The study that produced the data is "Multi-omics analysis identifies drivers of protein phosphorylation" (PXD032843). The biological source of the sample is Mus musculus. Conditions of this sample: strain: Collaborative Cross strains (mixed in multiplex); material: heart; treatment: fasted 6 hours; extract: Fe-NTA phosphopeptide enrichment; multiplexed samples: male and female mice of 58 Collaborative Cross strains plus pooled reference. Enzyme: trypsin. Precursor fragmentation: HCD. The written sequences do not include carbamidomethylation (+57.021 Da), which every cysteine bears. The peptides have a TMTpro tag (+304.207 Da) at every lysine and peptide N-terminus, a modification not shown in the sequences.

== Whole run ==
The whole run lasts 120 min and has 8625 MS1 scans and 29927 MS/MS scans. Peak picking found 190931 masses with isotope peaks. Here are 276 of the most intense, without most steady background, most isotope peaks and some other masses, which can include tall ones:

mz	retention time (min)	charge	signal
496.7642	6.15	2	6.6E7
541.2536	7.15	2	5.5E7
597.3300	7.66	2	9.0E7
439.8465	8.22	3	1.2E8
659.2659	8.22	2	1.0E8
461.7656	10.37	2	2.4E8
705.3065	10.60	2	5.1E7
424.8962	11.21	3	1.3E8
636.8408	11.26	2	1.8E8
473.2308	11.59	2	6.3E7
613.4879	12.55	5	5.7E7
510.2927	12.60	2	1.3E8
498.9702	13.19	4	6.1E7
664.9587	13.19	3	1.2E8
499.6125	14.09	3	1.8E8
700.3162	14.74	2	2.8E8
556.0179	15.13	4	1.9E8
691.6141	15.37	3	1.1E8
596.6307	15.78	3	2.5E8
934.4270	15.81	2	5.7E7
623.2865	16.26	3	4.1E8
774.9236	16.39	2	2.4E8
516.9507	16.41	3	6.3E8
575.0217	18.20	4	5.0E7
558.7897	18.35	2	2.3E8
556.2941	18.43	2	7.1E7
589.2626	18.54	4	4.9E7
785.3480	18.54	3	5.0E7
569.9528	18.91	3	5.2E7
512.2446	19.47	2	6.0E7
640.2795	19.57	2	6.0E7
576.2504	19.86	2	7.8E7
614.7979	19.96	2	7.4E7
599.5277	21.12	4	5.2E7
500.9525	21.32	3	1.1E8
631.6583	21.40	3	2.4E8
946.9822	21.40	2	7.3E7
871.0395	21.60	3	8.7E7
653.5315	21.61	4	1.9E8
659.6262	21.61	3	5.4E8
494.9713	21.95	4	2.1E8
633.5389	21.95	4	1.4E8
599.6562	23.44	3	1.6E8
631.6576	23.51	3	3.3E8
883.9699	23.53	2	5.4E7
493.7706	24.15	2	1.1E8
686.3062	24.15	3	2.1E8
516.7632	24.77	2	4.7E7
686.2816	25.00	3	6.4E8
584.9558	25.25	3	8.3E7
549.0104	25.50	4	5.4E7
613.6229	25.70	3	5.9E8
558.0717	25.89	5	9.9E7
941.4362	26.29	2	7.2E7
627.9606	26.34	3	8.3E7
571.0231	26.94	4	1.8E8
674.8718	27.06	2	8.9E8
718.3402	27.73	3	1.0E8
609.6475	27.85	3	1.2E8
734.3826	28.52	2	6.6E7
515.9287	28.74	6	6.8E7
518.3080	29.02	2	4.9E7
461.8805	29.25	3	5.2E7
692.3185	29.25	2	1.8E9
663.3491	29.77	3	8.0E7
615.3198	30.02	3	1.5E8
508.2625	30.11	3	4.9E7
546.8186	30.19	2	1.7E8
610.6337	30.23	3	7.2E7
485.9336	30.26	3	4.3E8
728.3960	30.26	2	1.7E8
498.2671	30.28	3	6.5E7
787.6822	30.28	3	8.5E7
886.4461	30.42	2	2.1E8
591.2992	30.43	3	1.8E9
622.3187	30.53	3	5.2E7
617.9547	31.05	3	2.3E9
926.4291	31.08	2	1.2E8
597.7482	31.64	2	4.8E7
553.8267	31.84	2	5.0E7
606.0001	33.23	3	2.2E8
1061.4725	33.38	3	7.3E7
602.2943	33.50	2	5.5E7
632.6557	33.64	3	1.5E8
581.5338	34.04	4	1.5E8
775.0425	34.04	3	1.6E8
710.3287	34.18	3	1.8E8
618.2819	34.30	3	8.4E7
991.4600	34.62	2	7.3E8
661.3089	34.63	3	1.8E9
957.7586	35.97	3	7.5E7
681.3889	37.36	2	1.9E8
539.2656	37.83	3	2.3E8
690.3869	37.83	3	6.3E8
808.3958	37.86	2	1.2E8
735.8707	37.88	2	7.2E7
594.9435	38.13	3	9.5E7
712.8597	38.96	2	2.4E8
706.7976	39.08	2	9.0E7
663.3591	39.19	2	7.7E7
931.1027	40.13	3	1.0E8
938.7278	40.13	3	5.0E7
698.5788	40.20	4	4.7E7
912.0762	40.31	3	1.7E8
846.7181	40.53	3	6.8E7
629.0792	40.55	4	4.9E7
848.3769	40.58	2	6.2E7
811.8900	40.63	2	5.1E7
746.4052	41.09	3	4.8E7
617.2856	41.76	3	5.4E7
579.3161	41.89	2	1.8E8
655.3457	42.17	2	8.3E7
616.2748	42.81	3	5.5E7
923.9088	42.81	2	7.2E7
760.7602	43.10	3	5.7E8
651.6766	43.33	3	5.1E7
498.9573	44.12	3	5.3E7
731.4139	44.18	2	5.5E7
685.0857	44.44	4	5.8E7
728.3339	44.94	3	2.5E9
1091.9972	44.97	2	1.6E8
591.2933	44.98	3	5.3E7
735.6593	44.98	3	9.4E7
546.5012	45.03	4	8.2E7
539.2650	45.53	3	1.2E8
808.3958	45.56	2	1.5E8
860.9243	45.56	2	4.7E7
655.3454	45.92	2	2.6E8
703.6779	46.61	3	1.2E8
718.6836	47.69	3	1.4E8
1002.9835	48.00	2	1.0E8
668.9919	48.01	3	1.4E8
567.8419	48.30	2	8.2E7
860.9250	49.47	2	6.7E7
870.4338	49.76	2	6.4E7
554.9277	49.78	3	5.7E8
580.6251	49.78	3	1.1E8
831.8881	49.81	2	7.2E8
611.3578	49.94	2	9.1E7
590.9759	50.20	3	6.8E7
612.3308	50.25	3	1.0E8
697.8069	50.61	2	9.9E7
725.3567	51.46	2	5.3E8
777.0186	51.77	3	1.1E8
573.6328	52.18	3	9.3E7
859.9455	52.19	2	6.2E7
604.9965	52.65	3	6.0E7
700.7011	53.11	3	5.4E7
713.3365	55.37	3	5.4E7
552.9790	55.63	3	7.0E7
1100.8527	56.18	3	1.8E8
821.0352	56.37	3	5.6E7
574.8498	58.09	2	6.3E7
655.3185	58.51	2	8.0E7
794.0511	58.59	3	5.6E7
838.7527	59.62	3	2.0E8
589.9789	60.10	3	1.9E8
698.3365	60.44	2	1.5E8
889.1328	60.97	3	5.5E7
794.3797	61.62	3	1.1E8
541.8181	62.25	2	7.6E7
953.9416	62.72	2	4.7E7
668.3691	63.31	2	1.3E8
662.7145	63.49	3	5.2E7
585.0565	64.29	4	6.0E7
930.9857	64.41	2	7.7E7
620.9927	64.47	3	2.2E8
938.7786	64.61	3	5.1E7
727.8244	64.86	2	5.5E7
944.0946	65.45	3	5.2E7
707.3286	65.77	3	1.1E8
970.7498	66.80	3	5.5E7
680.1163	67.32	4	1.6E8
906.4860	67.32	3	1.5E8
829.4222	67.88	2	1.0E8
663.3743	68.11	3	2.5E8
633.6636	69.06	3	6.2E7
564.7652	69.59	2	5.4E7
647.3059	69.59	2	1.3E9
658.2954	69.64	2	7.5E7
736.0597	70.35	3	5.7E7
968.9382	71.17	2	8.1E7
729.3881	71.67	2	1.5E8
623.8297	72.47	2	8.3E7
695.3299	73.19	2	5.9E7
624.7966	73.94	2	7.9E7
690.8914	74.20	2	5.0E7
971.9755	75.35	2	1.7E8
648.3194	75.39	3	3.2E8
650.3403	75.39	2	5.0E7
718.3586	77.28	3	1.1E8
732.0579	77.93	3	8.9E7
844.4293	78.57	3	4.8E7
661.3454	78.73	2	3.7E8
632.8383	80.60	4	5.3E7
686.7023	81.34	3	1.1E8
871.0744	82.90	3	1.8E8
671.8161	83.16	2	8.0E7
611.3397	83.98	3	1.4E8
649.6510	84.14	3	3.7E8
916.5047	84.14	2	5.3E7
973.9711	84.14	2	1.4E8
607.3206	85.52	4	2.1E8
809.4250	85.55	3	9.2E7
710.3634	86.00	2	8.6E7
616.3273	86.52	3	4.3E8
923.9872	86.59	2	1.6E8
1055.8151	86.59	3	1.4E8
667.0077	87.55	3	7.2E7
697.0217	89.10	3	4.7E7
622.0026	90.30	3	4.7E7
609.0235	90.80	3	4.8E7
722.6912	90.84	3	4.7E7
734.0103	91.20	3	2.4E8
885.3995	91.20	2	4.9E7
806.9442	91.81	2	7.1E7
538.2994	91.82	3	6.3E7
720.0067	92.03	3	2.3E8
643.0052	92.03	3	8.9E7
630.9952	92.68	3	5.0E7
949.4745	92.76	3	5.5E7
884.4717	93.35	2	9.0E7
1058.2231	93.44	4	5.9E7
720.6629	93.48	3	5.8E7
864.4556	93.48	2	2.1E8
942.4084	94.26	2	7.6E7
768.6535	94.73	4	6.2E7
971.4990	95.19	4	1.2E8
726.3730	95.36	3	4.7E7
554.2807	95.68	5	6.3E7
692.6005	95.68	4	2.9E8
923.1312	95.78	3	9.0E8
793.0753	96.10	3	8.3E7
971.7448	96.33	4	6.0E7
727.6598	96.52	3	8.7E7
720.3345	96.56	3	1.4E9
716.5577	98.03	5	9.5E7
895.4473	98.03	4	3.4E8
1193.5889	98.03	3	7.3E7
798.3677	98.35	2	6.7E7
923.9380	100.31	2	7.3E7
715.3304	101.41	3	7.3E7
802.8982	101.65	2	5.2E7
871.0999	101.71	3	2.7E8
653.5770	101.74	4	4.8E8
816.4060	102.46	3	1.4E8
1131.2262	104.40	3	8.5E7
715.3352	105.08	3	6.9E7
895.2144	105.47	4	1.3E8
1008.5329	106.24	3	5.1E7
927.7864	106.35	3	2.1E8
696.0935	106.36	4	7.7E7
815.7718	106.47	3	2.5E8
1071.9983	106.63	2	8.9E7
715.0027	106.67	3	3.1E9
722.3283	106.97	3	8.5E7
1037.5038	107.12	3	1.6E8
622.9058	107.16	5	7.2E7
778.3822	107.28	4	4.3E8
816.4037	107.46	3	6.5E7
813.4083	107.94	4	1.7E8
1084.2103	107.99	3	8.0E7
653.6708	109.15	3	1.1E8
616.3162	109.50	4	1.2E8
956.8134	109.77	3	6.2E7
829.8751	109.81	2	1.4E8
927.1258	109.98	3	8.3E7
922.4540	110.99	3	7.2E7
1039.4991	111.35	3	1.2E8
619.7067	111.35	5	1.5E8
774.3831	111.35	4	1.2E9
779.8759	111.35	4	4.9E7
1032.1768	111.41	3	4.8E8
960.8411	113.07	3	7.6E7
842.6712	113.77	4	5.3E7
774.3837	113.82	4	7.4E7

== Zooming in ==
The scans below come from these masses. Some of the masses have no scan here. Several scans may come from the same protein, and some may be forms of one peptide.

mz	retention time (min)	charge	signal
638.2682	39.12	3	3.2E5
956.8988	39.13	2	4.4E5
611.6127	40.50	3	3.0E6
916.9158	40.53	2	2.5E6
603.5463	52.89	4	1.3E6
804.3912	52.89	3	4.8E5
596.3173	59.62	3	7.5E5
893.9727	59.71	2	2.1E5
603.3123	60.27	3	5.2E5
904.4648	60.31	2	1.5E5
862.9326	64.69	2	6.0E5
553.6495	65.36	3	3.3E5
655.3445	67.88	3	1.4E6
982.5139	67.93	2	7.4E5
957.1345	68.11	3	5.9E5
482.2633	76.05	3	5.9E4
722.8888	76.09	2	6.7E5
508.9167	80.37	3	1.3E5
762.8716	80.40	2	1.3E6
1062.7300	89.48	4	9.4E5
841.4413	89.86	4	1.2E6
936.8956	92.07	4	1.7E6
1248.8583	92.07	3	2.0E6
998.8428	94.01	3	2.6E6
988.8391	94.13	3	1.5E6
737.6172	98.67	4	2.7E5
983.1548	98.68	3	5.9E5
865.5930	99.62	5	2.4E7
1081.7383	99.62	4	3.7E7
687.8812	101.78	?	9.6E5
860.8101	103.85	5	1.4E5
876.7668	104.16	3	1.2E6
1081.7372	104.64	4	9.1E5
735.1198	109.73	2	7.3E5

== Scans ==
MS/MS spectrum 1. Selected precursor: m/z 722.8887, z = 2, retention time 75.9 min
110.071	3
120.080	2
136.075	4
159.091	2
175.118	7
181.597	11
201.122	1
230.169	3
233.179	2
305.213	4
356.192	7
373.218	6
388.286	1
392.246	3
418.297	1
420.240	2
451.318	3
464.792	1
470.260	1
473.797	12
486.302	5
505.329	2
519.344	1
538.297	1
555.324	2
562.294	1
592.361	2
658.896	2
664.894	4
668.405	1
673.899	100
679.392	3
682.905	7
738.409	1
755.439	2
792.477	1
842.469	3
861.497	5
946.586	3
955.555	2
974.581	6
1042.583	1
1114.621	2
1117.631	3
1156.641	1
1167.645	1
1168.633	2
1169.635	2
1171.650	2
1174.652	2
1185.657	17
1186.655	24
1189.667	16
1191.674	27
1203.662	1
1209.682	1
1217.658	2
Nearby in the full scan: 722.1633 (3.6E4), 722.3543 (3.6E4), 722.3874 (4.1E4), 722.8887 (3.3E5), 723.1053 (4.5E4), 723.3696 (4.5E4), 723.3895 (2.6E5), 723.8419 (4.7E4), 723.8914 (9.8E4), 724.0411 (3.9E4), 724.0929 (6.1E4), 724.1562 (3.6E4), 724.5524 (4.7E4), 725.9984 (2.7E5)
Labelled peaks:
  175.118 y(1) +R
  373.218 y(3) +PT
  486.302 y(4) +L
  392.246 b(1) +S
  505.329 b(2) +L
  592.361 b(3) +S
  679.392 b(4) +S
  792.477 b(5) +L
  356.192 y(3)-NH3
  555.324 y(5)-H3PO4
  668.405 y(6)-H3PO4
  755.439 y(7)-H3PO4
  842.469 y(8)-H3PO4
  955.555 y(9)-H3PO4
  861.497 b(6)-H3PO4
  974.581 b(7)-H3PO4
  673.899 precursor-H3PO4²⁺
  201.122 LS internal
  305.213 tag ion
Best hit: SLSSLS(ph)LPTR
ID confidence: 99%

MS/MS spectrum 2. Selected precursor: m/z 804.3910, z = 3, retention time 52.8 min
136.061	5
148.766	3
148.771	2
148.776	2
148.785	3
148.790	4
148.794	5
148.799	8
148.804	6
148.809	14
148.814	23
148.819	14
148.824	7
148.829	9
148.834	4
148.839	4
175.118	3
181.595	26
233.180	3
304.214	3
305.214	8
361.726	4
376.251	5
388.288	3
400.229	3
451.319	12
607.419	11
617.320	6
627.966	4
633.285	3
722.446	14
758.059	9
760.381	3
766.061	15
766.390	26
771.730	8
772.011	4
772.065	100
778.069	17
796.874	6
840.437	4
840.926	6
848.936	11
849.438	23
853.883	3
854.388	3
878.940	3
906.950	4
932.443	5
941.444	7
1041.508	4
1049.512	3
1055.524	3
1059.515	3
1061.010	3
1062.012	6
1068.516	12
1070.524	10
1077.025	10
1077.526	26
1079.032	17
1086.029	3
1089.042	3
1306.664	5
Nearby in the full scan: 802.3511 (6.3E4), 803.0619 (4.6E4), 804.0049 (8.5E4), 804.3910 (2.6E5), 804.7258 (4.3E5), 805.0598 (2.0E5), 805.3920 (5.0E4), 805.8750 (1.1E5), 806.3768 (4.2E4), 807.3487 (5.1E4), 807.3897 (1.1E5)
Labelled peaks:
  451.319 y(1) +K
  607.419 y(2) +R
  304.214 y(2)²⁺
  722.446 y(3) +D
  361.726 y(3)²⁺
  1306.664 y(8)
  848.936 y(11)²⁺ +SFR
  376.251 b(1) +A
  617.320 b(4)-H3PO4
  853.883 b(13)-H3PO4²⁺
  771.730 precursor-H3PO4³⁺
  305.214 tag ion
  849.438 y(11)²⁺ iso1
  854.388 b(13)-H3PO4²⁺ iso1
Best hit: AGS(ph)DSFRPGEWDDRK
ID confidence: 90%

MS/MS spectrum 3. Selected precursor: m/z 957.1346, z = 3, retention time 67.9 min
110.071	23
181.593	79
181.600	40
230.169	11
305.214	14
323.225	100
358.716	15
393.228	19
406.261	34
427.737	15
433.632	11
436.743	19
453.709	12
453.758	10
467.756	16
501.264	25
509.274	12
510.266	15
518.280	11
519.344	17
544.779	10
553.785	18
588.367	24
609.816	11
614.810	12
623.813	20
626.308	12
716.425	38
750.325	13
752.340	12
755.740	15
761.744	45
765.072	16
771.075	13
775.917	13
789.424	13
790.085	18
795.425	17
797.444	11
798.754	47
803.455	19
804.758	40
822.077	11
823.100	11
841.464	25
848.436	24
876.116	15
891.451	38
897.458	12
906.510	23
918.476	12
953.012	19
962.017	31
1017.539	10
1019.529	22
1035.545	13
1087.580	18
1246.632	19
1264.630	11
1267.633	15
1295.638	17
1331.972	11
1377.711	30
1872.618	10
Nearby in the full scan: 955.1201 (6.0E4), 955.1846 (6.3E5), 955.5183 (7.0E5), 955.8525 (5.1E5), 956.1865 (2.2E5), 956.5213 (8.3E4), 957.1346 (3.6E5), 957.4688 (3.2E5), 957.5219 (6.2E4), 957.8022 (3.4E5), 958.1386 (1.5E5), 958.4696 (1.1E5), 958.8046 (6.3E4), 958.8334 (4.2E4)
Labelled peaks: no ion series assigned
Best hit: unassigned

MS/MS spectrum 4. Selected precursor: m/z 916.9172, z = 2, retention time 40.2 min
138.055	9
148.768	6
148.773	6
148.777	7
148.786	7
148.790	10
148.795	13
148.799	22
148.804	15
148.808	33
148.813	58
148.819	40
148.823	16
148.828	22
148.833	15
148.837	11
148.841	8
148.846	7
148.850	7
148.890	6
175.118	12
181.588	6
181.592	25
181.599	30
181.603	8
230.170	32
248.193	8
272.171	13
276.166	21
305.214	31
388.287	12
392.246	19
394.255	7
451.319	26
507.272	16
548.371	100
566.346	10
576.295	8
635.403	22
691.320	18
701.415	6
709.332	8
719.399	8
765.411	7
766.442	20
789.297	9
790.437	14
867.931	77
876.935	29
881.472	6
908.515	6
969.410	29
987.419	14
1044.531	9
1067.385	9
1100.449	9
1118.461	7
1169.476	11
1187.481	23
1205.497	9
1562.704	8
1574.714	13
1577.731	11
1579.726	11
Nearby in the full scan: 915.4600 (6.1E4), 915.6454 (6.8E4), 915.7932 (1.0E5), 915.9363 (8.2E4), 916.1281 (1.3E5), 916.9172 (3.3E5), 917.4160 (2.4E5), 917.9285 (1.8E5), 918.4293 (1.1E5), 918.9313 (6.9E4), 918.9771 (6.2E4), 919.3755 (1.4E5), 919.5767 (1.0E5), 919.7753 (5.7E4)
Labelled peaks:
  451.319 y(1) +K
  548.371 y(2) +P
  635.403 y(3) +S
  766.442 y(4) +M
  881.472 y(5) +D
  1044.531 y(6) +Y
  392.246 b(1) +S
  507.272 b(2) +D
  789.297 b(4) +S(ph)D
  1067.385 b(6) +YD
  576.295 b(3)-H3PO4
  691.320 b(4)-H3PO4
  969.410 b(6)-H3PO4
  1100.449 b(7)-H3PO4
  1187.481 b(8)-H3PO4
  867.931 precursor-H3PO4²⁺
  305.214 tag ion
Best hit: SDS(ph)DYDMSPK
ID confidence: 99%

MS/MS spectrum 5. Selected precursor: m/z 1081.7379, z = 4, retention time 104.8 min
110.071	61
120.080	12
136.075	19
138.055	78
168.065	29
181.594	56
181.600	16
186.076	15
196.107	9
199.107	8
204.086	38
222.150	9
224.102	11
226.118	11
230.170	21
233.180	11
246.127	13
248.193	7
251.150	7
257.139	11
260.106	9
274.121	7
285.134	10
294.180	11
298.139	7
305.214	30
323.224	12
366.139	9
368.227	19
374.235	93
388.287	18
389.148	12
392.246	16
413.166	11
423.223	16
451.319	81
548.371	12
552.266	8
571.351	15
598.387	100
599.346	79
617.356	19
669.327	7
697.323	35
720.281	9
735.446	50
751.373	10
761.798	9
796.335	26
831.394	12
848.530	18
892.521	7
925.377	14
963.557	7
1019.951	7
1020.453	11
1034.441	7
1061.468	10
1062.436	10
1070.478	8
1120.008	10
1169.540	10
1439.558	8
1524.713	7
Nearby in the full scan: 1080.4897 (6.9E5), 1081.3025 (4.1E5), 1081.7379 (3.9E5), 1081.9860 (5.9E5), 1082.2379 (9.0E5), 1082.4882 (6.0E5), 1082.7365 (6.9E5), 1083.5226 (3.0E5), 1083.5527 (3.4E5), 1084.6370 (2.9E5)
Labelled peaks:
  451.319 y(1) +K
  598.387 y(2) +F
  735.446 y(3) +H
  368.227 y(3)²⁺
  848.530 y(4) +L
  963.557 y(5) +D
  751.373 y(9)²⁺
  697.323 b(3) +S(ph)PQ
  599.346 b(3)-H3PO4
  892.521 b(6)-H3PO4
  669.327 a(3)
  294.180 PPV internal
  389.148 CLD internal
  423.223 PPVE internal
  552.266 PPVEE internal
  110.071 imm H
  120.080 imm F
  136.075 imm Y
  305.214 tag ion
Best hit: S(ph)PQPPVEEEDEHFDDTVVCLDTYNCDLHFK
ID confidence: 90%

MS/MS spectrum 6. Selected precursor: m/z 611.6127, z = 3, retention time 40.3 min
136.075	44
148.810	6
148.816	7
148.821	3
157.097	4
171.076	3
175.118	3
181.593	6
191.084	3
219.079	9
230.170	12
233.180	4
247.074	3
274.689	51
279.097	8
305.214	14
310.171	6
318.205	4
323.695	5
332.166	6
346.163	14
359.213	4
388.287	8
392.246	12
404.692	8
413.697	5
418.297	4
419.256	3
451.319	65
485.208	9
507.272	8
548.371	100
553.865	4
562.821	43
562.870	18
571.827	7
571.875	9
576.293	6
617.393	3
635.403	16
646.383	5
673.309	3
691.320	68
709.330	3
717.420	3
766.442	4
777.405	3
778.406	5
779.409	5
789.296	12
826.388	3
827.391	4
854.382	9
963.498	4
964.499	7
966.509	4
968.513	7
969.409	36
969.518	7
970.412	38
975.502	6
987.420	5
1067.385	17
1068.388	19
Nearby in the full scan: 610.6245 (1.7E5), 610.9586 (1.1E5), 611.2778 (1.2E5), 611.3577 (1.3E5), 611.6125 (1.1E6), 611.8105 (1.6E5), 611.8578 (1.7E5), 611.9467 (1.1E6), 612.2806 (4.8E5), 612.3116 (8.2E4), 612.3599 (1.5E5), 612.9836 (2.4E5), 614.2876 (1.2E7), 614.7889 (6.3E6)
Same neutral mass as scan 4, in a different charge state and at about the same time. The peaks in common include scan 4's b(1), b(2), b(4), b(6), y(1), y(2), y(3) and y(4).
Labelled peaks:
  451.319 y(1) +K
  548.371 y(2) +P
  274.689 y(2)²⁺
  635.403 y(3) +S
  318.205 y(3)²⁺
  766.442 y(4) +M
  392.246 b(1) +S
  507.272 b(2) +D
  789.296 b(4) +S(ph)D
  1067.385 b(6) +YD
  617.393 y(3)-H2O
  576.293 b(3)-H3PO4
  691.320 b(4)-H3PO4
  854.382 b(5)-H3PO4
  969.409 b(6)-H3PO4
  191.084 MS-CO internal
  219.079 MS internal
  247.074 DM internal
  279.097 DY internal
  136.075 imm Y
  305.214 tag ion
  970.412 b(6)-H3PO4 iso1
  1068.388 b(6) iso1
Best hit: SDS(ph)DYDMSPK
ID confidence: 99%

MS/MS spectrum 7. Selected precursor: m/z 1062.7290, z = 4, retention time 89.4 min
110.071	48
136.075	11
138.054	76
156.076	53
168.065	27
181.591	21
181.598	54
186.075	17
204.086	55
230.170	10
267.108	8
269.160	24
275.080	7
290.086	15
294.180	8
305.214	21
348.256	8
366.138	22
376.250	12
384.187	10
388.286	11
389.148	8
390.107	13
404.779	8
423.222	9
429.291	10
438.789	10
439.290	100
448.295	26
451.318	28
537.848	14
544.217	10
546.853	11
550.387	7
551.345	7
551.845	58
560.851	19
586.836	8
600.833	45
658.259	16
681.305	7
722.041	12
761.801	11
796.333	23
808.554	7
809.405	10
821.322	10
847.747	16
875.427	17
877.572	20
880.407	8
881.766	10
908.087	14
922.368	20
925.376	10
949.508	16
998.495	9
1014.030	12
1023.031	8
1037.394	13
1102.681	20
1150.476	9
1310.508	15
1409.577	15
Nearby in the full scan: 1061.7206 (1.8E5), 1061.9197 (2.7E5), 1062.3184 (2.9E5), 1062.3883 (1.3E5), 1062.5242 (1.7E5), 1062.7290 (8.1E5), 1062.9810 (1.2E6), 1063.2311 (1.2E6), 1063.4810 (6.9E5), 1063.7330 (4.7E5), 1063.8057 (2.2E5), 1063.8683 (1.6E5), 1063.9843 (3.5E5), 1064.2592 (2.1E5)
Labelled peaks:
  156.076 y(1) +H
  269.160 y(2) +L
  384.187 y(3) +D
  544.217 y(4) +C
  658.259 y(5) +N
  821.322 y(6) +Y
  922.368 y(7) +T
  1037.394 y(8) +D
  1150.476 y(9) +L
  1310.508 y(10) +C
  1409.577 y(11) +V
  376.250 b(1) +A
  808.554 b(2) +K
  404.779 b(2)²⁺
  600.833 b(5)²⁺ +S(ph)PQ
  998.495 b(12)²⁺
  880.407 b(17)³⁺
  877.572 b(3)-H3PO4
  439.290 b(3)-H3PO4²⁺
  1102.681 b(5)-H3PO4
  551.845 b(5)-H3PO4²⁺
  949.508 b(12)-H3PO4²⁺
  1014.030 b(13)-H3PO4²⁺
  348.256 a(1)
  267.108 EH internal
  275.080 NC internal
  294.180 PPV internal
  389.148 CLD internal
  390.107 NCD internal
  423.222 PPVE internal
  681.305 PPVEEE internal
  110.071 imm H
  136.075 imm Y
  305.214 tag ion
Best hit: AKS(ph)PQPPVEEEDEHFDDTVVCLDTYNCDLH
ID confidence: 99%

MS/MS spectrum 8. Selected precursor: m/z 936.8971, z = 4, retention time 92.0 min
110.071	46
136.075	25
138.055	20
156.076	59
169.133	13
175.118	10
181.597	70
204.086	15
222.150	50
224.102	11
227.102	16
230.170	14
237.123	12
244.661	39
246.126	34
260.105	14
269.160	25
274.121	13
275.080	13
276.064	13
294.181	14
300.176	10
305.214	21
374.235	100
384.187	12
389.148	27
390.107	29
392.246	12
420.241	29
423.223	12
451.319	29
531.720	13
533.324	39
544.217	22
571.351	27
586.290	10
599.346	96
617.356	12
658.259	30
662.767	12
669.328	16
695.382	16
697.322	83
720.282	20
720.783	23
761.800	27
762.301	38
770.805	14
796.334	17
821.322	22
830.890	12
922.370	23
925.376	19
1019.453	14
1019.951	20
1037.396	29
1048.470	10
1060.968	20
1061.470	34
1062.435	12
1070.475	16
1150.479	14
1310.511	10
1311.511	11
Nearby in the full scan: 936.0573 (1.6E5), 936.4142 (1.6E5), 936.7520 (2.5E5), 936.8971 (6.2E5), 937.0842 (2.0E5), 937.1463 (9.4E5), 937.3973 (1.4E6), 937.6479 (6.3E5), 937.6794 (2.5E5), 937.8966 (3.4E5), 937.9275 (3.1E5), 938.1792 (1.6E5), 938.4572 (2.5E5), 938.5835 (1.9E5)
Relative to scan 7, this peptide measures about 503.33 Da lighter. The peaks in common include that scan's y(3), y(4), y(5), y(6), y(7), y(8), y(9) and y(10).
Labelled peaks:
  156.076 y(1) +H
  269.160 y(2) +L
  384.187 y(3) +D
  544.217 y(4) +C
  658.259 y(5) +N
  821.322 y(6) +Y
  922.370 y(7) +T
  1037.396 y(8) +D
  1150.479 y(9) +L
  1310.511 y(10) +C
  1062.435 y(17)²⁺
  697.322 b(3) +S(ph)PQ
  599.346 b(3)-H3PO4
  830.890 b(12)-H3PO4²⁺
  1019.453 b(15)-H3PO4²⁺
  669.328 a(3)
  294.181 PPV internal
  389.148 CLD internal
  390.107 NCD internal
  423.223 PPVE internal
  110.071 imm H
  136.075 imm Y
  305.214 tag ion
  1019.951 b(15)-H3PO4²⁺ iso1
  1311.511 y(10) iso1
Best hit: S(ph)PQPPVEEEDEHFDDTVVCLDTYNCDLH
ID confidence: 99%

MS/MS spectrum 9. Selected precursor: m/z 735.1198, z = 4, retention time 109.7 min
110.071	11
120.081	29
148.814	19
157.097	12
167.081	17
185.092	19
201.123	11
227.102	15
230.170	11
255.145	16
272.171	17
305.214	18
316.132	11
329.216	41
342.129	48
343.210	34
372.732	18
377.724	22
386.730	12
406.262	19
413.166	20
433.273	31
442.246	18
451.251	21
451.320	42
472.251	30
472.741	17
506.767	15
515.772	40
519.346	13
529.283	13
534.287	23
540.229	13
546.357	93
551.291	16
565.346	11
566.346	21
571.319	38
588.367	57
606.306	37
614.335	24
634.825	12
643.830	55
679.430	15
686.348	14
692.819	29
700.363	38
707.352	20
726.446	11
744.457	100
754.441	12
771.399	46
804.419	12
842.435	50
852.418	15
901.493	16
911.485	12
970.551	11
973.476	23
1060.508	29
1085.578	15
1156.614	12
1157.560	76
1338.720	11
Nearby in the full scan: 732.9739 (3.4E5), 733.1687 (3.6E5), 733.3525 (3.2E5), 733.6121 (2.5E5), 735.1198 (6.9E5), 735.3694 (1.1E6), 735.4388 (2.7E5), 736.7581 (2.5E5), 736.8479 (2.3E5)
Labelled peaks:
  272.171 y(2) +PR
  343.210 y(3) +A
  472.251 y(4) +E
  571.319 y(5) +V
  700.363 y(6) +E
  771.399 y(7) +A
  842.435 y(8) +A
  973.476 y(9) +M
  1060.508 y(10) +S
  1157.560 y(11) +P
  406.262 b(1) +T
  519.346 b(2) +L
  686.348 b(3) +S(ph)
  255.145 y(2)-NH3
  588.367 b(3)-H3PO4
  852.418 b(5)-H2O
  901.493 b(6)-H3PO4
  316.132 PSM internal
  305.214 tag ion
Best hit: TLS(ph)PSEEAQGLLGLPSMAAEVEAPR
ID confidence: 99%

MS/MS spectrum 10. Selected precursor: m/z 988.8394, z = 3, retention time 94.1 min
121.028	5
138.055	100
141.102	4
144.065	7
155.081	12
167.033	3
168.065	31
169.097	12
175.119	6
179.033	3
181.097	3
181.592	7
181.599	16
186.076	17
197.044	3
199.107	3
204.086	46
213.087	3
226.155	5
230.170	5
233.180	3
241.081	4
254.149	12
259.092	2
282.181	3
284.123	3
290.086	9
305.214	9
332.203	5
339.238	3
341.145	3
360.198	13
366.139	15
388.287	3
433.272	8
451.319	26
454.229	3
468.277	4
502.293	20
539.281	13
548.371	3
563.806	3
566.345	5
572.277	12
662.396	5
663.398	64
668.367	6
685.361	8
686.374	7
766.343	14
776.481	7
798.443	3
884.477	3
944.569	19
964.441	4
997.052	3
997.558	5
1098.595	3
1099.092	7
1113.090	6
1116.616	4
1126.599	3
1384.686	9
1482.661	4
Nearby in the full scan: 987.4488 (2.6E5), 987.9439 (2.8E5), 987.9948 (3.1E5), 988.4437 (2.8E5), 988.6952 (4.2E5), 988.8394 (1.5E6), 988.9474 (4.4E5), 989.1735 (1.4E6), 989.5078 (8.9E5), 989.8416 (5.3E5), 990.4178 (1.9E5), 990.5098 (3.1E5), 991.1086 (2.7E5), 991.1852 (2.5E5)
Labelled peaks:
  451.319 y(1) +K
  566.345 y(2) +D
  663.398 y(3) +P
  332.203 y(3)²⁺
  776.481 y(4) +L
  944.569 y(6) +PA
  1116.616 y(8) +GD
  433.272 b(1) +Q
  1482.661 b(10)
  502.293 b(2)-H3PO4
  686.374 b(4)-H3PO4
  766.343 b(4)-H2O
  884.477 b(6)-H3PO4
  964.441 b(6)-H2O
  997.558 b(7)-H3PO4
  1126.599 b(8)-H3PO4
  1384.686 b(10)-H3PO4
  572.277 a(2)
  254.149 PGV internal
  282.181 PAL internal
  284.123 EPG internal
  341.145 GDPA internal
  539.281 PGVLGD internal
  305.214 tag ion
Best hit: QS(ph)PSPTLEEEPGVLGDPALPDK
ID confidence: 95%

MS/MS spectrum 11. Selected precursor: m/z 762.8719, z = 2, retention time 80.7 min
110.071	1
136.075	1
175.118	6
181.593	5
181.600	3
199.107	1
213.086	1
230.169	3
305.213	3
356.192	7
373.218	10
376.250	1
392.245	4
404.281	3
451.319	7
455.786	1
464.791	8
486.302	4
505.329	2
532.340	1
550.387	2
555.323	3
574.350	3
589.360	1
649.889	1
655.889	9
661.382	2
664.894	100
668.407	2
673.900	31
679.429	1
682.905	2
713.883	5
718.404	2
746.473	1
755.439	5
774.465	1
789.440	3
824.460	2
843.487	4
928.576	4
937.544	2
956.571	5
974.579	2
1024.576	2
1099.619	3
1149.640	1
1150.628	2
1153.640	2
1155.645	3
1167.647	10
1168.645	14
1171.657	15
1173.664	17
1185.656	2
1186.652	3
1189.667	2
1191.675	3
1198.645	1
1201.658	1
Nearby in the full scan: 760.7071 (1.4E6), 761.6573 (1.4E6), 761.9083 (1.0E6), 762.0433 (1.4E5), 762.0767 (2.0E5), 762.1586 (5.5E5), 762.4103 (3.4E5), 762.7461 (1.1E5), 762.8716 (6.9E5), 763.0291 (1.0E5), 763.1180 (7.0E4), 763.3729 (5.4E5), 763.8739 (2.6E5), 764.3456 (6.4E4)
Against scan 1, the neutral mass is about 79.97 Da heavier. Shared peaks include scan 1's b(1), b(2), y(1), y(3) and y(4).
Labelled peaks:
  175.118 y(1) +R
  373.218 y(3) +PT
  486.302 y(4) +L
  392.245 b(1) +S
  505.329 b(2) +L
  356.192 y(3)-NH3
  555.323 y(5)-H3PO4
  668.407 y(6)-H3PO4
  755.439 y(7)-H3PO4
  574.350 b(3)-H3PO4
  661.382 b(4)-H3PO4
  774.465 b(5)-H3PO4
  713.883 precursor-H3PO4²⁺
  305.213 tag ion
Best hit: SLS(ph)SLS(ph)LPTR
ID confidence: 98%

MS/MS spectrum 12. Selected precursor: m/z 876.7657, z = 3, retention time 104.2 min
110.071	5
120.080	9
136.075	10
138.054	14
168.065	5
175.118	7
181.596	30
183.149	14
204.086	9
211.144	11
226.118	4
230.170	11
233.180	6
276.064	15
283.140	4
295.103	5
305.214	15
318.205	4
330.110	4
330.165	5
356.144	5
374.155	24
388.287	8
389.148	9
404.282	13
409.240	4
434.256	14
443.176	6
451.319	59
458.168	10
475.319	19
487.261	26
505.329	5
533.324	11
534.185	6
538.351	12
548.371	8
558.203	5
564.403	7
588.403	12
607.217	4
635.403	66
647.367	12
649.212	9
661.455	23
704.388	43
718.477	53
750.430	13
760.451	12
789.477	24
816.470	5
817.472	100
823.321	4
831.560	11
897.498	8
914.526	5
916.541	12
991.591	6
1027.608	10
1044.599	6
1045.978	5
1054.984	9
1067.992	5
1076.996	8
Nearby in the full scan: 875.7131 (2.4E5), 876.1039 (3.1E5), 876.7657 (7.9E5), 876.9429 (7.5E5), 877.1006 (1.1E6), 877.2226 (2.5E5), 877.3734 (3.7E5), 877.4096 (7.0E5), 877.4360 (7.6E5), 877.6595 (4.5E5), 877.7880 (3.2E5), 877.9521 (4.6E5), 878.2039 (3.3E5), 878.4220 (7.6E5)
Labelled peaks:
  451.319 y(1) +K
  538.351 y(2) +S
  635.403 y(3) +P
  318.205 y(3)²⁺
  750.430 y(4) +D
  897.498 y(5) +F
  434.256 b(1) +E
  533.324 b(2) +V
  647.367 b(3) +N
  704.388 b(4) +G
  817.472 b(5) +L
  914.526 b(6) +P
  1027.608 b(7) +I
  505.329 a(2)
  789.477 a(5)
  183.149 LP-CO internal
  211.144 LP internal
  120.080 imm F
  136.075 imm Y
  305.214 tag ion
Best hit: EVNGLPIMES(ph)NYFDPSK
ID confidence: 70%
Runners-up: EVNGLPIMESNY(ph)FDPSK 25%
These differ only in where the modification sits.

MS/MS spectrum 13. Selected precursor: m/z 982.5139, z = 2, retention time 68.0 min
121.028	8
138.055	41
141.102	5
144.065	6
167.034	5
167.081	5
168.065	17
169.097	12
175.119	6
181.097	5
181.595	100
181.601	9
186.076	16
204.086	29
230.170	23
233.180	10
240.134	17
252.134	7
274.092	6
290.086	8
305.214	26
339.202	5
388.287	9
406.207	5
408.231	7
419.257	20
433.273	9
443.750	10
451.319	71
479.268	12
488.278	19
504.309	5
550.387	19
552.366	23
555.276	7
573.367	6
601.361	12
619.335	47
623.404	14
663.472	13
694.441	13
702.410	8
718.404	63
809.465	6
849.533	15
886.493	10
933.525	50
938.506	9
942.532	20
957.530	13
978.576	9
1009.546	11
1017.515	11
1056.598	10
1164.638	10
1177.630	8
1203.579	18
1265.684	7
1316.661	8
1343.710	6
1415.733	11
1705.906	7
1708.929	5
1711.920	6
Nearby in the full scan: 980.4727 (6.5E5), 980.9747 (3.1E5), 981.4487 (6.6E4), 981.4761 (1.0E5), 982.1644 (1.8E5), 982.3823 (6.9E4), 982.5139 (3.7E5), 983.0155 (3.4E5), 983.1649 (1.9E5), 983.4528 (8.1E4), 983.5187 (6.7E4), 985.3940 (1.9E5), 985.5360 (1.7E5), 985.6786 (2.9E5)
Labelled peaks:
  451.319 y(1) +K
  550.387 y(2) +V
  663.472 y(3) +L
  849.533 y(5) +GE
  978.576 y(6) +E
  1164.638 y(8) +GE
  1265.684 y(9) +T
  419.257 b(1) +N
  488.278 b(2)-H3PO4
  601.361 b(3)-H3PO4
  702.410 b(4)-H3PO4
  1017.515 b(7)-H3PO4
  1203.579 b(9)-H3PO4
  1316.661 b(10)-H3PO4
  1415.733 b(11)-H3PO4
  933.525 precursor-H3PO4²⁺
  305.214 tag ion
Best hit: NS(ph)LTGEEGELVK
ID confidence: 99%

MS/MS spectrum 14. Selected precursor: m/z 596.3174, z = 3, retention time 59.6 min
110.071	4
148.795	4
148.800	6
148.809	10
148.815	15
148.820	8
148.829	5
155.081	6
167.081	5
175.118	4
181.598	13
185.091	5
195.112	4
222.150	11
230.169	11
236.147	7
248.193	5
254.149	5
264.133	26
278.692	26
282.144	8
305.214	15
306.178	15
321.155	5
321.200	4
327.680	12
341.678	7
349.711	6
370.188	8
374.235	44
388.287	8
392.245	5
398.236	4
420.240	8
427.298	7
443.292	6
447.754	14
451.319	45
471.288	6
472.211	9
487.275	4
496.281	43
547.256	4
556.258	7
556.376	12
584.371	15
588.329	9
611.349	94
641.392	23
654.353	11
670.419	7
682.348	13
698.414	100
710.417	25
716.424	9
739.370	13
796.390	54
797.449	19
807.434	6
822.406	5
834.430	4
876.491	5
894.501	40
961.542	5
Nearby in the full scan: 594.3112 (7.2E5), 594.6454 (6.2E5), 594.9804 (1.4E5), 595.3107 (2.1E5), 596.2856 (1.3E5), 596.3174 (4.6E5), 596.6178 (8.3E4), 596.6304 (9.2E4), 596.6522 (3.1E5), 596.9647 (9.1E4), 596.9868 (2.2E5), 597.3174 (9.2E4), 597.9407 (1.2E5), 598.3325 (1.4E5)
Labelled peaks:
  451.319 y(1) +K
  611.349 y(2) +C
  306.178 y(2)²⁺
  710.417 y(3) +V
  797.449 y(4) +S
  894.501 y(5) +P
  447.754 y(5)²⁺
  496.281 y(6)²⁺ +P
  472.211 b(1) +S(ph)
  682.348 b(3) +PL
  739.370 b(4) +G
  796.390 b(5) +G
  876.491 y(5)-H2O
  487.275 y(6)-H2O²⁺
  471.288 b(2)-H3PO4
  584.371 b(3)-H3PO4
  641.392 b(4)-H3PO4
  698.414 b(5)-H3PO4
  654.353 a(3)
  155.081 GP internal
  167.081 PS-H2O internal
  185.091 PS internal
  195.112 PP internal
  264.133 PPS-H2O internal
  282.144 PPS internal
  305.214 tag ion
Best hit: S(ph)PLGGPPSVCK
ID confidence: 99%

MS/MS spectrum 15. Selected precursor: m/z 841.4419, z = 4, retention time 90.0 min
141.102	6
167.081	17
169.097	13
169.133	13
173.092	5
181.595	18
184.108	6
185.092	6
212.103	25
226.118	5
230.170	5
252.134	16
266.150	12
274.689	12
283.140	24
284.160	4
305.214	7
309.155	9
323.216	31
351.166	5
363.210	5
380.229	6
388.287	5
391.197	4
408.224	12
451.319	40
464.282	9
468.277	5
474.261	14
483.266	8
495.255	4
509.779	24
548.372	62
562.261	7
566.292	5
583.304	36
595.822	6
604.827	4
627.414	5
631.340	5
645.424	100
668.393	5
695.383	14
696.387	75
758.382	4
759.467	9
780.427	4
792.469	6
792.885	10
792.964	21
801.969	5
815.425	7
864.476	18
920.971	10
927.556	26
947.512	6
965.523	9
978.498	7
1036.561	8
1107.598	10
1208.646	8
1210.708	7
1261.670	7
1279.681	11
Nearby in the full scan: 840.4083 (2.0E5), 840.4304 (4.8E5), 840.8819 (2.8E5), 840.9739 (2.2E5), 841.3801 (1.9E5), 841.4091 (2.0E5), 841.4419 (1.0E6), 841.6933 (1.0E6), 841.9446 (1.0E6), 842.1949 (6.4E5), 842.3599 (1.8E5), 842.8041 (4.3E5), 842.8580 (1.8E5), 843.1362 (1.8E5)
Labelled peaks:
  451.319 y(1) +K
  548.372 y(2) +P
  274.689 y(2)²⁺
  645.424 y(3) +P
  323.216 y(3)²⁺
  759.467 y(4) +N
  927.556 y(6) +PA
  464.282 y(6)²⁺
  1210.708 y(9) +PSV
  468.277 b(1) +Y
  583.304 b(2) +D
  696.387 b(3) +I
  864.476 b(5) +PA
  965.523 b(6) +T
  1036.561 b(7) +A
  1107.598 b(8) +A
  1208.646 b(9) +T
  1279.681 b(10) +A
  627.414 y(3)-H2O
  947.512 b(6)-H2O
  1261.670 b(10)-H2O
  668.393 a(3)
  141.102 PA-CO internal
  167.081 PS-H2O internal
  169.097 PA internal
  173.092 AT internal
  184.108 PN-CO internal
  185.092 PS internal
  212.103 PN internal
  266.150 VPS-H2O internal
  283.140 PAN internal
  284.160 VPS internal
  309.155 PNP internal
  408.224 PNPV internal
  566.292 PSVPAN internal
  305.214 tag ion
Best hit: YDIPATAATATS(ph)PTPNPVPSVPANPPK
ID confidence: 65%
Runners-up: YDIPATAATATSPT(ph)PNPVPSVPANPPK 25%
These differ only in where the modification sits.

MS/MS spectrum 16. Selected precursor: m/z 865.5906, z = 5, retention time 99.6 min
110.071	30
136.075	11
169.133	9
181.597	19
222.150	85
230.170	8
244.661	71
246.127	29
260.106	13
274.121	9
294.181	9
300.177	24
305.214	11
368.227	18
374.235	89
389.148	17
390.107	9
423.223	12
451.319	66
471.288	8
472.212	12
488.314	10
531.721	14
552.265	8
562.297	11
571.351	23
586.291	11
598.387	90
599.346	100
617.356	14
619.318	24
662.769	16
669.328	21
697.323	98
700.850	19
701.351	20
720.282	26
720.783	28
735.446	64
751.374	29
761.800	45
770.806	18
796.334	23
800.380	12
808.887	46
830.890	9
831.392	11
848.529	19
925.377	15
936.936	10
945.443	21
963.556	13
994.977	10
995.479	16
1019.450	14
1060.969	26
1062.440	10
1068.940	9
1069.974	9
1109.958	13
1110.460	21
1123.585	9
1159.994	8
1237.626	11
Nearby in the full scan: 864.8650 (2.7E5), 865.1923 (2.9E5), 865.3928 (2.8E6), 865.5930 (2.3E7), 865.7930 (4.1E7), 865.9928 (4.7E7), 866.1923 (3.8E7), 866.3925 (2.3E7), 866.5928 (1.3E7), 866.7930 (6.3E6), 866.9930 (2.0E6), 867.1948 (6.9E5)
The same neutral mass as scan 5, in a different charge state, but 5 min earlier. Shared peaks include that scan's b(3), y(1), y(2), y(3), y(3)²⁺, y(4), y(5) and y(9)²⁺.
Labelled peaks:
  451.319 y(1) +K
  598.387 y(2) +F
  735.446 y(3) +H
  368.227 y(3)²⁺
  848.529 y(4) +L
  963.556 y(5) +D
  1123.585 y(6) +C
  562.297 y(6)²⁺
  1237.626 y(7) +N
  619.318 y(7)²⁺
  700.850 y(8)²⁺ +Y
  751.374 y(9)²⁺ +T
  808.887 y(10)²⁺ +D
  945.443 y(12)²⁺ +CL
  994.977 y(13)²⁺ +V
  472.212 b(1) +S(ph)
  697.323 b(3) +PQ
  800.380 y(10)-NH3²⁺
  936.936 y(12)-NH3²⁺
  471.288 b(2)-H3PO4
  599.346 b(3)-H3PO4
  830.890 b(12)-H3PO4²⁺
  1019.450 b(15)-H3PO4²⁺
  1069.974 b(16)-H3PO4²⁺
  1109.958 b(16)-H2O²⁺
  1159.994 b(17)-NH3²⁺
  669.328 a(3)
  246.127 CL-CO internal
  260.106 VC internal
  274.121 CL internal
  294.181 PPV internal
  389.148 CLD internal
  390.107 NCD internal
  423.223 PPVE internal
  552.265 PPVEE internal
  110.071 imm H
  136.075 imm Y
  305.214 tag ion
  701.351 y(8)²⁺ iso1
  831.392 b(12)-H3PO4²⁺ iso1
  995.479 y(13)²⁺ iso1
  1110.460 b(16)-H2O²⁺ iso1
Best hit: S(ph)PQPPVEEEDEHFDDTVVCLDTYNCDLHFK
ID confidence: 99%

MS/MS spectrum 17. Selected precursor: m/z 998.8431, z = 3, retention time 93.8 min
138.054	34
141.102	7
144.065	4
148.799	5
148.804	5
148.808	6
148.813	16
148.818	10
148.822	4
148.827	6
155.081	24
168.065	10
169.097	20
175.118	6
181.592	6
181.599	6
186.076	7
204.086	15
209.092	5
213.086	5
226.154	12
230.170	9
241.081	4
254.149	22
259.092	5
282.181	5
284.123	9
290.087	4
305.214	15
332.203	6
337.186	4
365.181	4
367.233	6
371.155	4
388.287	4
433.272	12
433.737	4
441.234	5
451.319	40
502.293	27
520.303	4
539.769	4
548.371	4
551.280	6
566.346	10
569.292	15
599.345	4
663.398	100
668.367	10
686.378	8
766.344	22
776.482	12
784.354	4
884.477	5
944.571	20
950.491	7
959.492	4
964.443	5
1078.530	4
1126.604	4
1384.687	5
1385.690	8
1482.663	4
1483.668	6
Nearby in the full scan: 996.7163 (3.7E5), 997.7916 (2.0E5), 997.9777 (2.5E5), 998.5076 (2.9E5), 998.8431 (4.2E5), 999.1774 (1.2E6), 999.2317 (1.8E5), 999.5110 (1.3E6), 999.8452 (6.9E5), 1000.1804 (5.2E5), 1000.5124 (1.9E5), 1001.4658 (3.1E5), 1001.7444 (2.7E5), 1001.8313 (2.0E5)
Labelled peaks:
  451.319 y(1) +K
  566.346 y(2) +D
  663.398 y(3) +P
  332.203 y(3)²⁺
  776.482 y(4) +L
  944.571 y(6) +PA
  950.491 y(15)²⁺
  433.272 b(1) +Q
  784.354 b(4) +S(ph)PS
  1482.663 b(10)
  502.293 b(2)-H3PO4
  599.345 b(3)-H3PO4
  686.378 b(4)-H3PO4
  766.344 b(4)-H2O
  884.477 b(6)-H3PO4
  964.443 b(6)-H2O
  1126.604 b(8)-H3PO4
  1384.687 b(10)-H3PO4
  141.102 PA-CO internal
  155.081 PG internal
  169.097 PA internal
  213.086 DP internal
  241.081 EE-H2O internal
  254.149 PGV internal
  259.092 EE internal
  282.181 PAL internal
  284.123 EPG internal
  367.233 PGVL internal
  371.155 SDPA internal
  441.234 PTLE internal
  569.292 PGVLSD internal
  305.214 tag ion
  1385.690 b(10)-H3PO4 iso1
  1483.668 b(10) iso1
Best hit: QS(ph)PSPTLEEEPGVLSDPALPDK
ID confidence: 70%
Runners-up: QSPS(ph)PTLEEEPGVLSDPALPDK 25%
These differ only in where the modification sits.

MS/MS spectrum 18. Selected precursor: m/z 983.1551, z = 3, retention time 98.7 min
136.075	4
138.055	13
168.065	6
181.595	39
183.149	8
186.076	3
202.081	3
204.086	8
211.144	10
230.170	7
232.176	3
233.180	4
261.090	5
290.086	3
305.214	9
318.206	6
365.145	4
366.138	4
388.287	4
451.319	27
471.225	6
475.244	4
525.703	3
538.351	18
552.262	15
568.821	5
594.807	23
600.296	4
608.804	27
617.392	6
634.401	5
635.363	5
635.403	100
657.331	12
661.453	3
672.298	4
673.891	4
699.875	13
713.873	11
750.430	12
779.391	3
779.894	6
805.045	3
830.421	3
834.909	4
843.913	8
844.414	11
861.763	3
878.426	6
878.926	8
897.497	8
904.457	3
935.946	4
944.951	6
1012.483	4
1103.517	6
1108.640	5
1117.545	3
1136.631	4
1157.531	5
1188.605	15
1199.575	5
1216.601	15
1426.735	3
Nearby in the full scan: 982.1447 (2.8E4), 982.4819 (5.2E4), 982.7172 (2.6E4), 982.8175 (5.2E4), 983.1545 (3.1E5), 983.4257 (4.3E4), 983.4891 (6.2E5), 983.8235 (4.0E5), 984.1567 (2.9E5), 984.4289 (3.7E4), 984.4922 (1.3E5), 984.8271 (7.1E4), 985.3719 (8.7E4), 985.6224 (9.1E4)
Labelled peaks:
  451.319 y(1) +K
  538.351 y(2) +S
  635.403 y(3) +P
  318.206 y(3)²⁺
  750.430 y(4) +D
  897.497 y(5) +F
  1103.517 b(6)
  552.262 b(6)²⁺
  1216.601 b(7) +L
  608.804 b(7)²⁺
  657.331 b(8)²⁺ +P
  1426.735 b(9) +I
  713.873 b(9)²⁺
  779.391 b(10)²⁺ +M
  843.913 b(11)²⁺ +E
  617.392 y(3)-H2O
  1199.575 b(7)-NH3
  600.296 b(7)-NH3²⁺
  834.909 b(11)-H2O²⁺
  878.426 b(12)-H2O²⁺
  935.946 b(13)-NH3²⁺
  1188.605 a(7)
  183.149 LP-CO internal
  202.081 SN internal
  211.144 LP internal
  261.090 ME internal
  365.145 SNY internal
  471.225 PIME internal
  672.298 PIMESN internal
  136.075 imm Y
  305.214 tag ion
  779.894 b(10)²⁺ iso1
  844.414 b(11)²⁺ iso1
  878.926 b(12)-H2O²⁺ iso1
Best hit: Y(ph)REVNGLPIMESNYFDPSK
ID confidence: 99%

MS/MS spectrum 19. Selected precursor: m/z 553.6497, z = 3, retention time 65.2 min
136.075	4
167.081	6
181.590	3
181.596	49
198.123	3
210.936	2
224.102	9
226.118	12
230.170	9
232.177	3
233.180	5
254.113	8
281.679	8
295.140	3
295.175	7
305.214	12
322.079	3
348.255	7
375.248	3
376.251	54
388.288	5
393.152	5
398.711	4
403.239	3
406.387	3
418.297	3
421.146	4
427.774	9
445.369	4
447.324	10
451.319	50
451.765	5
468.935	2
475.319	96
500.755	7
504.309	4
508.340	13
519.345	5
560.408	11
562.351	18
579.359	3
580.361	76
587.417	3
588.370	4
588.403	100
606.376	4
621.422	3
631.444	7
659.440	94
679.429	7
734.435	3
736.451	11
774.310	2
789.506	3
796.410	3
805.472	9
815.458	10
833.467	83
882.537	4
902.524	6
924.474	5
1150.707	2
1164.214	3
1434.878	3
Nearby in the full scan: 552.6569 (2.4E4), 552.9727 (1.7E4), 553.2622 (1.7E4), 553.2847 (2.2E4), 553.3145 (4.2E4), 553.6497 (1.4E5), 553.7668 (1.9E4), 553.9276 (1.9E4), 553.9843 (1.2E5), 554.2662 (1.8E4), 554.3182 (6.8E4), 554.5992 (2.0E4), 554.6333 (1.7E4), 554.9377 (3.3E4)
Labelled peaks:
  451.319 y(1) +K
  580.361 y(2) +E
  679.429 y(3) +V
  736.451 y(4) +G
  500.755 y(6)²⁺ +PS(ph)
  376.251 b(1) +A
  475.319 b(2) +V
  588.403 b(3) +I
  659.440 b(4) +A
  562.351 y(2)-H2O
  281.679 y(2)-H2O²⁺
  805.472 y(5)-H3PO4
  403.239 y(5)-H3PO4²⁺
  902.524 y(6)-H3PO4
  451.765 y(6)-H3PO4²⁺
  882.537 b(7)-H3PO4
  348.255 a(1)
  447.324 a(2)
  560.408 a(3)
  631.444 a(4)
  322.079 PS(ph)G internal
  421.146 PS(ph)GV internal
  305.214 tag ion
Best hit: AVIAPS(ph)GVEK
ID confidence: 99%

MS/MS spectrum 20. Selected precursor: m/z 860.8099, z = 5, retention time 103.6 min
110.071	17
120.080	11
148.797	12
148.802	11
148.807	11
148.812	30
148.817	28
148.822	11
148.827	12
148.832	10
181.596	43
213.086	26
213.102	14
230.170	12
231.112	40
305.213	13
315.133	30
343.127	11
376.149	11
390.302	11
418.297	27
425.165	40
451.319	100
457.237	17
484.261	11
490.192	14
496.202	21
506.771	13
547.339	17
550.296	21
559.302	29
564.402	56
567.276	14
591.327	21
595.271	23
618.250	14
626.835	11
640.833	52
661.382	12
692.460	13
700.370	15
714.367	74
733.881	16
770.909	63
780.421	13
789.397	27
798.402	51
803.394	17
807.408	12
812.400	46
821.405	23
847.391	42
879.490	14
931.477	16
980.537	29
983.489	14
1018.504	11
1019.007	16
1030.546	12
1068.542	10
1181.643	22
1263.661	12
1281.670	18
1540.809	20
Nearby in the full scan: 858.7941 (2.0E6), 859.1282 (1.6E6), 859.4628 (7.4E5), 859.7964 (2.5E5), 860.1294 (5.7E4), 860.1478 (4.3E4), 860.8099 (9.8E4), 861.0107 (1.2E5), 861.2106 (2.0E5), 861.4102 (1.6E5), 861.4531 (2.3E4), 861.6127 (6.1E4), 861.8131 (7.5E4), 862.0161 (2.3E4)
Labelled peaks:
  451.319 y(1) +K
  564.402 y(2) +L
  692.460 y(3) +Q
  1181.643 y(7)
  591.327 y(7)²⁺
  803.394 y(11)²⁺
  780.421 b(5)
  879.490 b(6) +V
  980.537 b(7) +T
  559.302 b(8)²⁺ +H
  640.833 b(9)²⁺ +Y
  714.367 b(10)²⁺ +F
  1540.809 b(11) +L
  770.909 b(11)²⁺
  1018.504 b(16)²⁺
  550.296 b(8)-H2O²⁺
  376.149 PDY internal
  425.165 PPDD internal
  490.192 PDYN internal
  496.202 PPDDA internal
  595.271 PPDDAV internal
  618.250 PDYNQ internal
  110.071 imm H
  120.080 imm F
  305.213 tag ion
  1019.007 b(16)²⁺ iso1
Best hit: GTSVMVTHYFLPPDDAVQSDDDS(ph)GTVPDYNQLK
ID confidence: 35%
Runners-up: GTSVMVTHYFLPPDDAVQS(ph)DDDSGTVPDYNQLK 35%; GTSVMVTHYFLPPDDAVQSDDDSGT(ph)VPDYNQLK 15%
These differ only in where the modification sits.

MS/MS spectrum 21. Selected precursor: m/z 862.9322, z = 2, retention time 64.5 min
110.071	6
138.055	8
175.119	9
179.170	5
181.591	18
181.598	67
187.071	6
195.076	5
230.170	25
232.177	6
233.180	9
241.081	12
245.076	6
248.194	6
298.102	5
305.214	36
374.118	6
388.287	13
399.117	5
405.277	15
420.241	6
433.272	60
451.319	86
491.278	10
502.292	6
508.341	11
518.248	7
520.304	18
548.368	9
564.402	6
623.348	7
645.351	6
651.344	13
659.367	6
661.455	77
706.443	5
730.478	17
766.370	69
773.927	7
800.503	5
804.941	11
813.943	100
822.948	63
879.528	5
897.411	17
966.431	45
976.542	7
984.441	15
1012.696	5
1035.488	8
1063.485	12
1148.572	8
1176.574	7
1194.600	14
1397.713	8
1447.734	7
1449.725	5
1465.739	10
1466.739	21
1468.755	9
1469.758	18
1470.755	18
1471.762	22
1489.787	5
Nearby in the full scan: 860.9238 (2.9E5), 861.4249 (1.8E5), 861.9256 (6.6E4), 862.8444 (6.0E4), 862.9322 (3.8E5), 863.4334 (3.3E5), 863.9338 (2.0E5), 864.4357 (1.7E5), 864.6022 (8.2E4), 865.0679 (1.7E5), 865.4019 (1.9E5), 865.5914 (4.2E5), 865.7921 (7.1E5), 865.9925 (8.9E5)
Labelled peaks:
  451.319 y(1) +K
  564.402 y(2) +I
  661.455 y(3) +P
  433.272 b(1) +Q
  520.304 b(2) +S
  651.344 b(3) +M
  766.370 b(4) +D
  897.411 b(5) +M
  730.478 y(4)-H3PO4
  976.542 y(6)-H3PO4
  502.292 b(2)-H2O
  966.431 b(6)-H3PO4
  1063.485 b(7)-H3PO4
  1176.574 b(8)-H3PO4
  405.277 a(1)
  623.348 a(3)
  813.943 precursor-H3PO4²⁺
  305.214 tag ion
Best hit: QSMDMS(ph)PIK
ID confidence: 99%

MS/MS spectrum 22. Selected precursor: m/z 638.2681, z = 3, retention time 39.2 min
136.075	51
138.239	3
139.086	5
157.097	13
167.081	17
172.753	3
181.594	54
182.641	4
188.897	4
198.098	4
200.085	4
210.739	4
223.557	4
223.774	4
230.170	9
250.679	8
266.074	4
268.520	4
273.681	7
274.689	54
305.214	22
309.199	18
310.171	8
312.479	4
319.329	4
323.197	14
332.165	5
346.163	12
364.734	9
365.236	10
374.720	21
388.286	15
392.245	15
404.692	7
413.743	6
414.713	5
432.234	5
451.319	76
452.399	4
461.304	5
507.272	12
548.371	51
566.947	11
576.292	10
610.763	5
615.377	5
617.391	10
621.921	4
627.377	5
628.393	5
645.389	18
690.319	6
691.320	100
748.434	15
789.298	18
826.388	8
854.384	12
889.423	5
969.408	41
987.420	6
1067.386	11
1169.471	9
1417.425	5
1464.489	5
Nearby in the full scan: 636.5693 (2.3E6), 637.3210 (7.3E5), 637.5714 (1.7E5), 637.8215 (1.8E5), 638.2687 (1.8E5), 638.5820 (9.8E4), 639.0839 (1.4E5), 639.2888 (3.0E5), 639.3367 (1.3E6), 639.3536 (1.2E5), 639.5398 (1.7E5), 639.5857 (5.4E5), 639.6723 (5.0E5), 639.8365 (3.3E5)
Relative to scan 4, this peptide measures about 79.96 Da heavier. The peaks in common include that scan's b(1), b(2), b(4), b(6), y(1) and y(2).
Labelled peaks:
  451.319 y(1) +K
  548.371 y(2) +P
  274.689 y(2)²⁺
  392.245 b(1) +S
  507.272 b(2) +D
  789.298 b(4) +S(ph)D
  1067.386 b(6) +YD
  617.391 y(3)-H3PO4
  309.199 y(3)-H3PO4²⁺
  748.434 y(4)-H3PO4
  374.720 y(4)-H3PO4²⁺
  432.234 y(5)-H3PO4²⁺
  576.292 b(3)-H3PO4
  691.320 b(4)-H3PO4
  854.384 b(5)-H3PO4
  969.408 b(6)-H3PO4
  136.075 imm Y
  305.214 tag ion
Best hit: SDS(ph)DYDMS(ph)PK
ID confidence: 99%

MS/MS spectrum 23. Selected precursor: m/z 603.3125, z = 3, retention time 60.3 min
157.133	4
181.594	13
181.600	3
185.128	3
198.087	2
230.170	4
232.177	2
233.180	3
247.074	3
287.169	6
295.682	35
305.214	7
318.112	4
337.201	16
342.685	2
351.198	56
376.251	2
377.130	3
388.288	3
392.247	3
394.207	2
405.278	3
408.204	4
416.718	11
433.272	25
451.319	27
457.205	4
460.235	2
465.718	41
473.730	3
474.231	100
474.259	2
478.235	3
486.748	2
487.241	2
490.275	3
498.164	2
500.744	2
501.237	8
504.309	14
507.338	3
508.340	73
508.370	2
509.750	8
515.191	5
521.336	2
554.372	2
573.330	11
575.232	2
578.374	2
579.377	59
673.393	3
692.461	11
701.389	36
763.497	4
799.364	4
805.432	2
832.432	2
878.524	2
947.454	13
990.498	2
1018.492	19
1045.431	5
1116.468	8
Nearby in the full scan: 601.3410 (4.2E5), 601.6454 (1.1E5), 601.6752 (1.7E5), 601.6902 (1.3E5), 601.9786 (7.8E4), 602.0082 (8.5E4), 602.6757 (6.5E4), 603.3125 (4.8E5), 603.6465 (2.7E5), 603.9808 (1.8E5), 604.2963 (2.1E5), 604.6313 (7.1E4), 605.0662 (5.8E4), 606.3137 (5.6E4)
Labelled peaks:
  451.319 y(1) +K
  508.340 y(2) +G
  579.377 y(3) +A
  692.461 y(4) +L
  763.497 y(5) +A
  878.524 y(6) +D
  433.272 b(1) +Q
  504.309 b(2) +A
  799.364 b(4) +S(ph)Q
  1045.431 b(6) +MD
  1116.468 b(7) +A
  573.330 b(3)-H3PO4
  701.389 b(4)-H3PO4
  832.432 b(5)-H3PO4
  947.454 b(6)-H3PO4
  1018.492 b(7)-H3PO4
  405.278 a(1)
  157.133 AL-CO internal
  185.128 AL internal
  247.074 MD internal
  318.112 MDA internal
  305.214 tag ion
Best hit: QAS(ph)QMDALAGK
ID confidence: 99%

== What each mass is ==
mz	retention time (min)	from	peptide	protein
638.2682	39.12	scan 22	SDS(ph)DYDMS(ph)PK	Pde4a
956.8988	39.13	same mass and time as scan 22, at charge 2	SDS(ph)DYDMS(ph)PK	Pde4a
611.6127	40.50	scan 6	SDS(ph)DYDMSPK	Pde4a
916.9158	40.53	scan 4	SDS(ph)DYDMSPK	Pde4a
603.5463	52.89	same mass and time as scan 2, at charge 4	AGS(ph)DSFRPGEWDDRK	Tmbim1
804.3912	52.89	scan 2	AGS(ph)DSFRPGEWDDRK	Tmbim1
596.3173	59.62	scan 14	S(ph)PLGGPPSVCK	Pde4a
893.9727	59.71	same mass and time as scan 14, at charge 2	S(ph)PLGGPPSVCK	Pde4a
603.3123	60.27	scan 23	QAS(ph)QMDALAGK	Ackr1
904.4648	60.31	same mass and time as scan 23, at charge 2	QAS(ph)QMDALAGK	Ackr1
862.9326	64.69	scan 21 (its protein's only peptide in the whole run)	QSMDMS(ph)PIK	Dhx8 (rests on one peptide)
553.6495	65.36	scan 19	AVIAPS(ph)GVEK	Ndufb11
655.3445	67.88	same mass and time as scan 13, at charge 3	NS(ph)LTGEEGELVK	Sgpp1
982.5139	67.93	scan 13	NS(ph)LTGEEGELVK	Sgpp1
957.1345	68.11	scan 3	unassigned	-
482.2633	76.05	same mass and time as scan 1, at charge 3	SLSSLS(ph)LPTR	Ackr1
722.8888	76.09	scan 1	SLSSLS(ph)LPTR	Ackr1
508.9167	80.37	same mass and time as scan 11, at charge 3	SLS(ph)SLS(ph)LPTR	Ackr1
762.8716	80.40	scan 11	SLS(ph)SLS(ph)LPTR	Ackr1
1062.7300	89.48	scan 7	AKS(ph)PQPPVEEEDEHFDDTVVCLDTYNCDLH	Hnrnpu
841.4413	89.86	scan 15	YDIPATAATATS(ph)PTPNPVPSVPANPPK (site uncertain)	Hcfc1
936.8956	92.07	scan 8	S(ph)PQPPVEEEDEHFDDTVVCLDTYNCDLH	Hnrnpu
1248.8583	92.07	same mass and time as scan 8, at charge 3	S(ph)PQPPVEEEDEHFDDTVVCLDTYNCDLH	Hnrnpu
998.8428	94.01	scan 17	QS(ph)PSPTLEEEPGVLSDPALPDK (site uncertain)	Pde4a
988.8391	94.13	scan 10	QS(ph)PSPTLEEEPGVLGDPALPDK	a variant or close relative of Pde4a
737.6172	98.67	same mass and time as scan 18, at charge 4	Y(ph)REVNGLPIMESNYFDPSK	Ndufb11
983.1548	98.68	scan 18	Y(ph)REVNGLPIMESNYFDPSK	Ndufb11
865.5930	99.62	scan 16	S(ph)PQPPVEEEDEHFDDTVVCLDTYNCDLHFK	Hnrnpu
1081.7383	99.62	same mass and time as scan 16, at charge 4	S(ph)PQPPVEEEDEHFDDTVVCLDTYNCDLHFK	Hnrnpu
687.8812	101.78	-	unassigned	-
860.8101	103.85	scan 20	GTSVMVTHYFLPPDDAVQSDDDS(ph)GTVPDYNQLK (site uncertain)	Hcfc1
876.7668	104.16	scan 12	EVNGLPIMES(ph)NYFDPSK (site uncertain)	Ndufb11
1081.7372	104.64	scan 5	S(ph)PQPPVEEEDEHFDDTVVCLDTYNCDLHFK	Hnrnpu
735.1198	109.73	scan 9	TLS(ph)PSEEAQGLLGLPSMAAEVEAPR	Pde4a

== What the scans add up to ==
- Scans 1, 11 and 23: 2 peptides of Atypical chemokine receptor 1 (Ackr1, Q9QUI6). These scans cover residues 313-333 of its 334 residues.
- Scans 4, 6, 9, 10, 14, 17 and 22: 5 peptides of 3',5'-cyclic-AMP phosphodiesterase 4A (Pde4a, O89084) or of its close relatives.
- Scans 5, 7, 8 and 16: 3 peptides of Heterogeneous nuclear ribonucleoprotein U (Hnrnpu, Q8VEK3). These scans cover residues 245-276 of its 800 residues.
- Scans 12, 18 and 19: 3 peptides of NADH dehydrogenase [ubiquinone] 1 beta subcomplex subunit 11, mitochondrial (Ndufb11, O09111). These scans cover residues 34-43 and 126-144 of its 151 residues.
- Scans 15 and 20: 2 peptides of Host cell factor 1 (Hcfc1, Q61191). These scans cover residues 400-426 and 1830-1862 of its 2045 residues.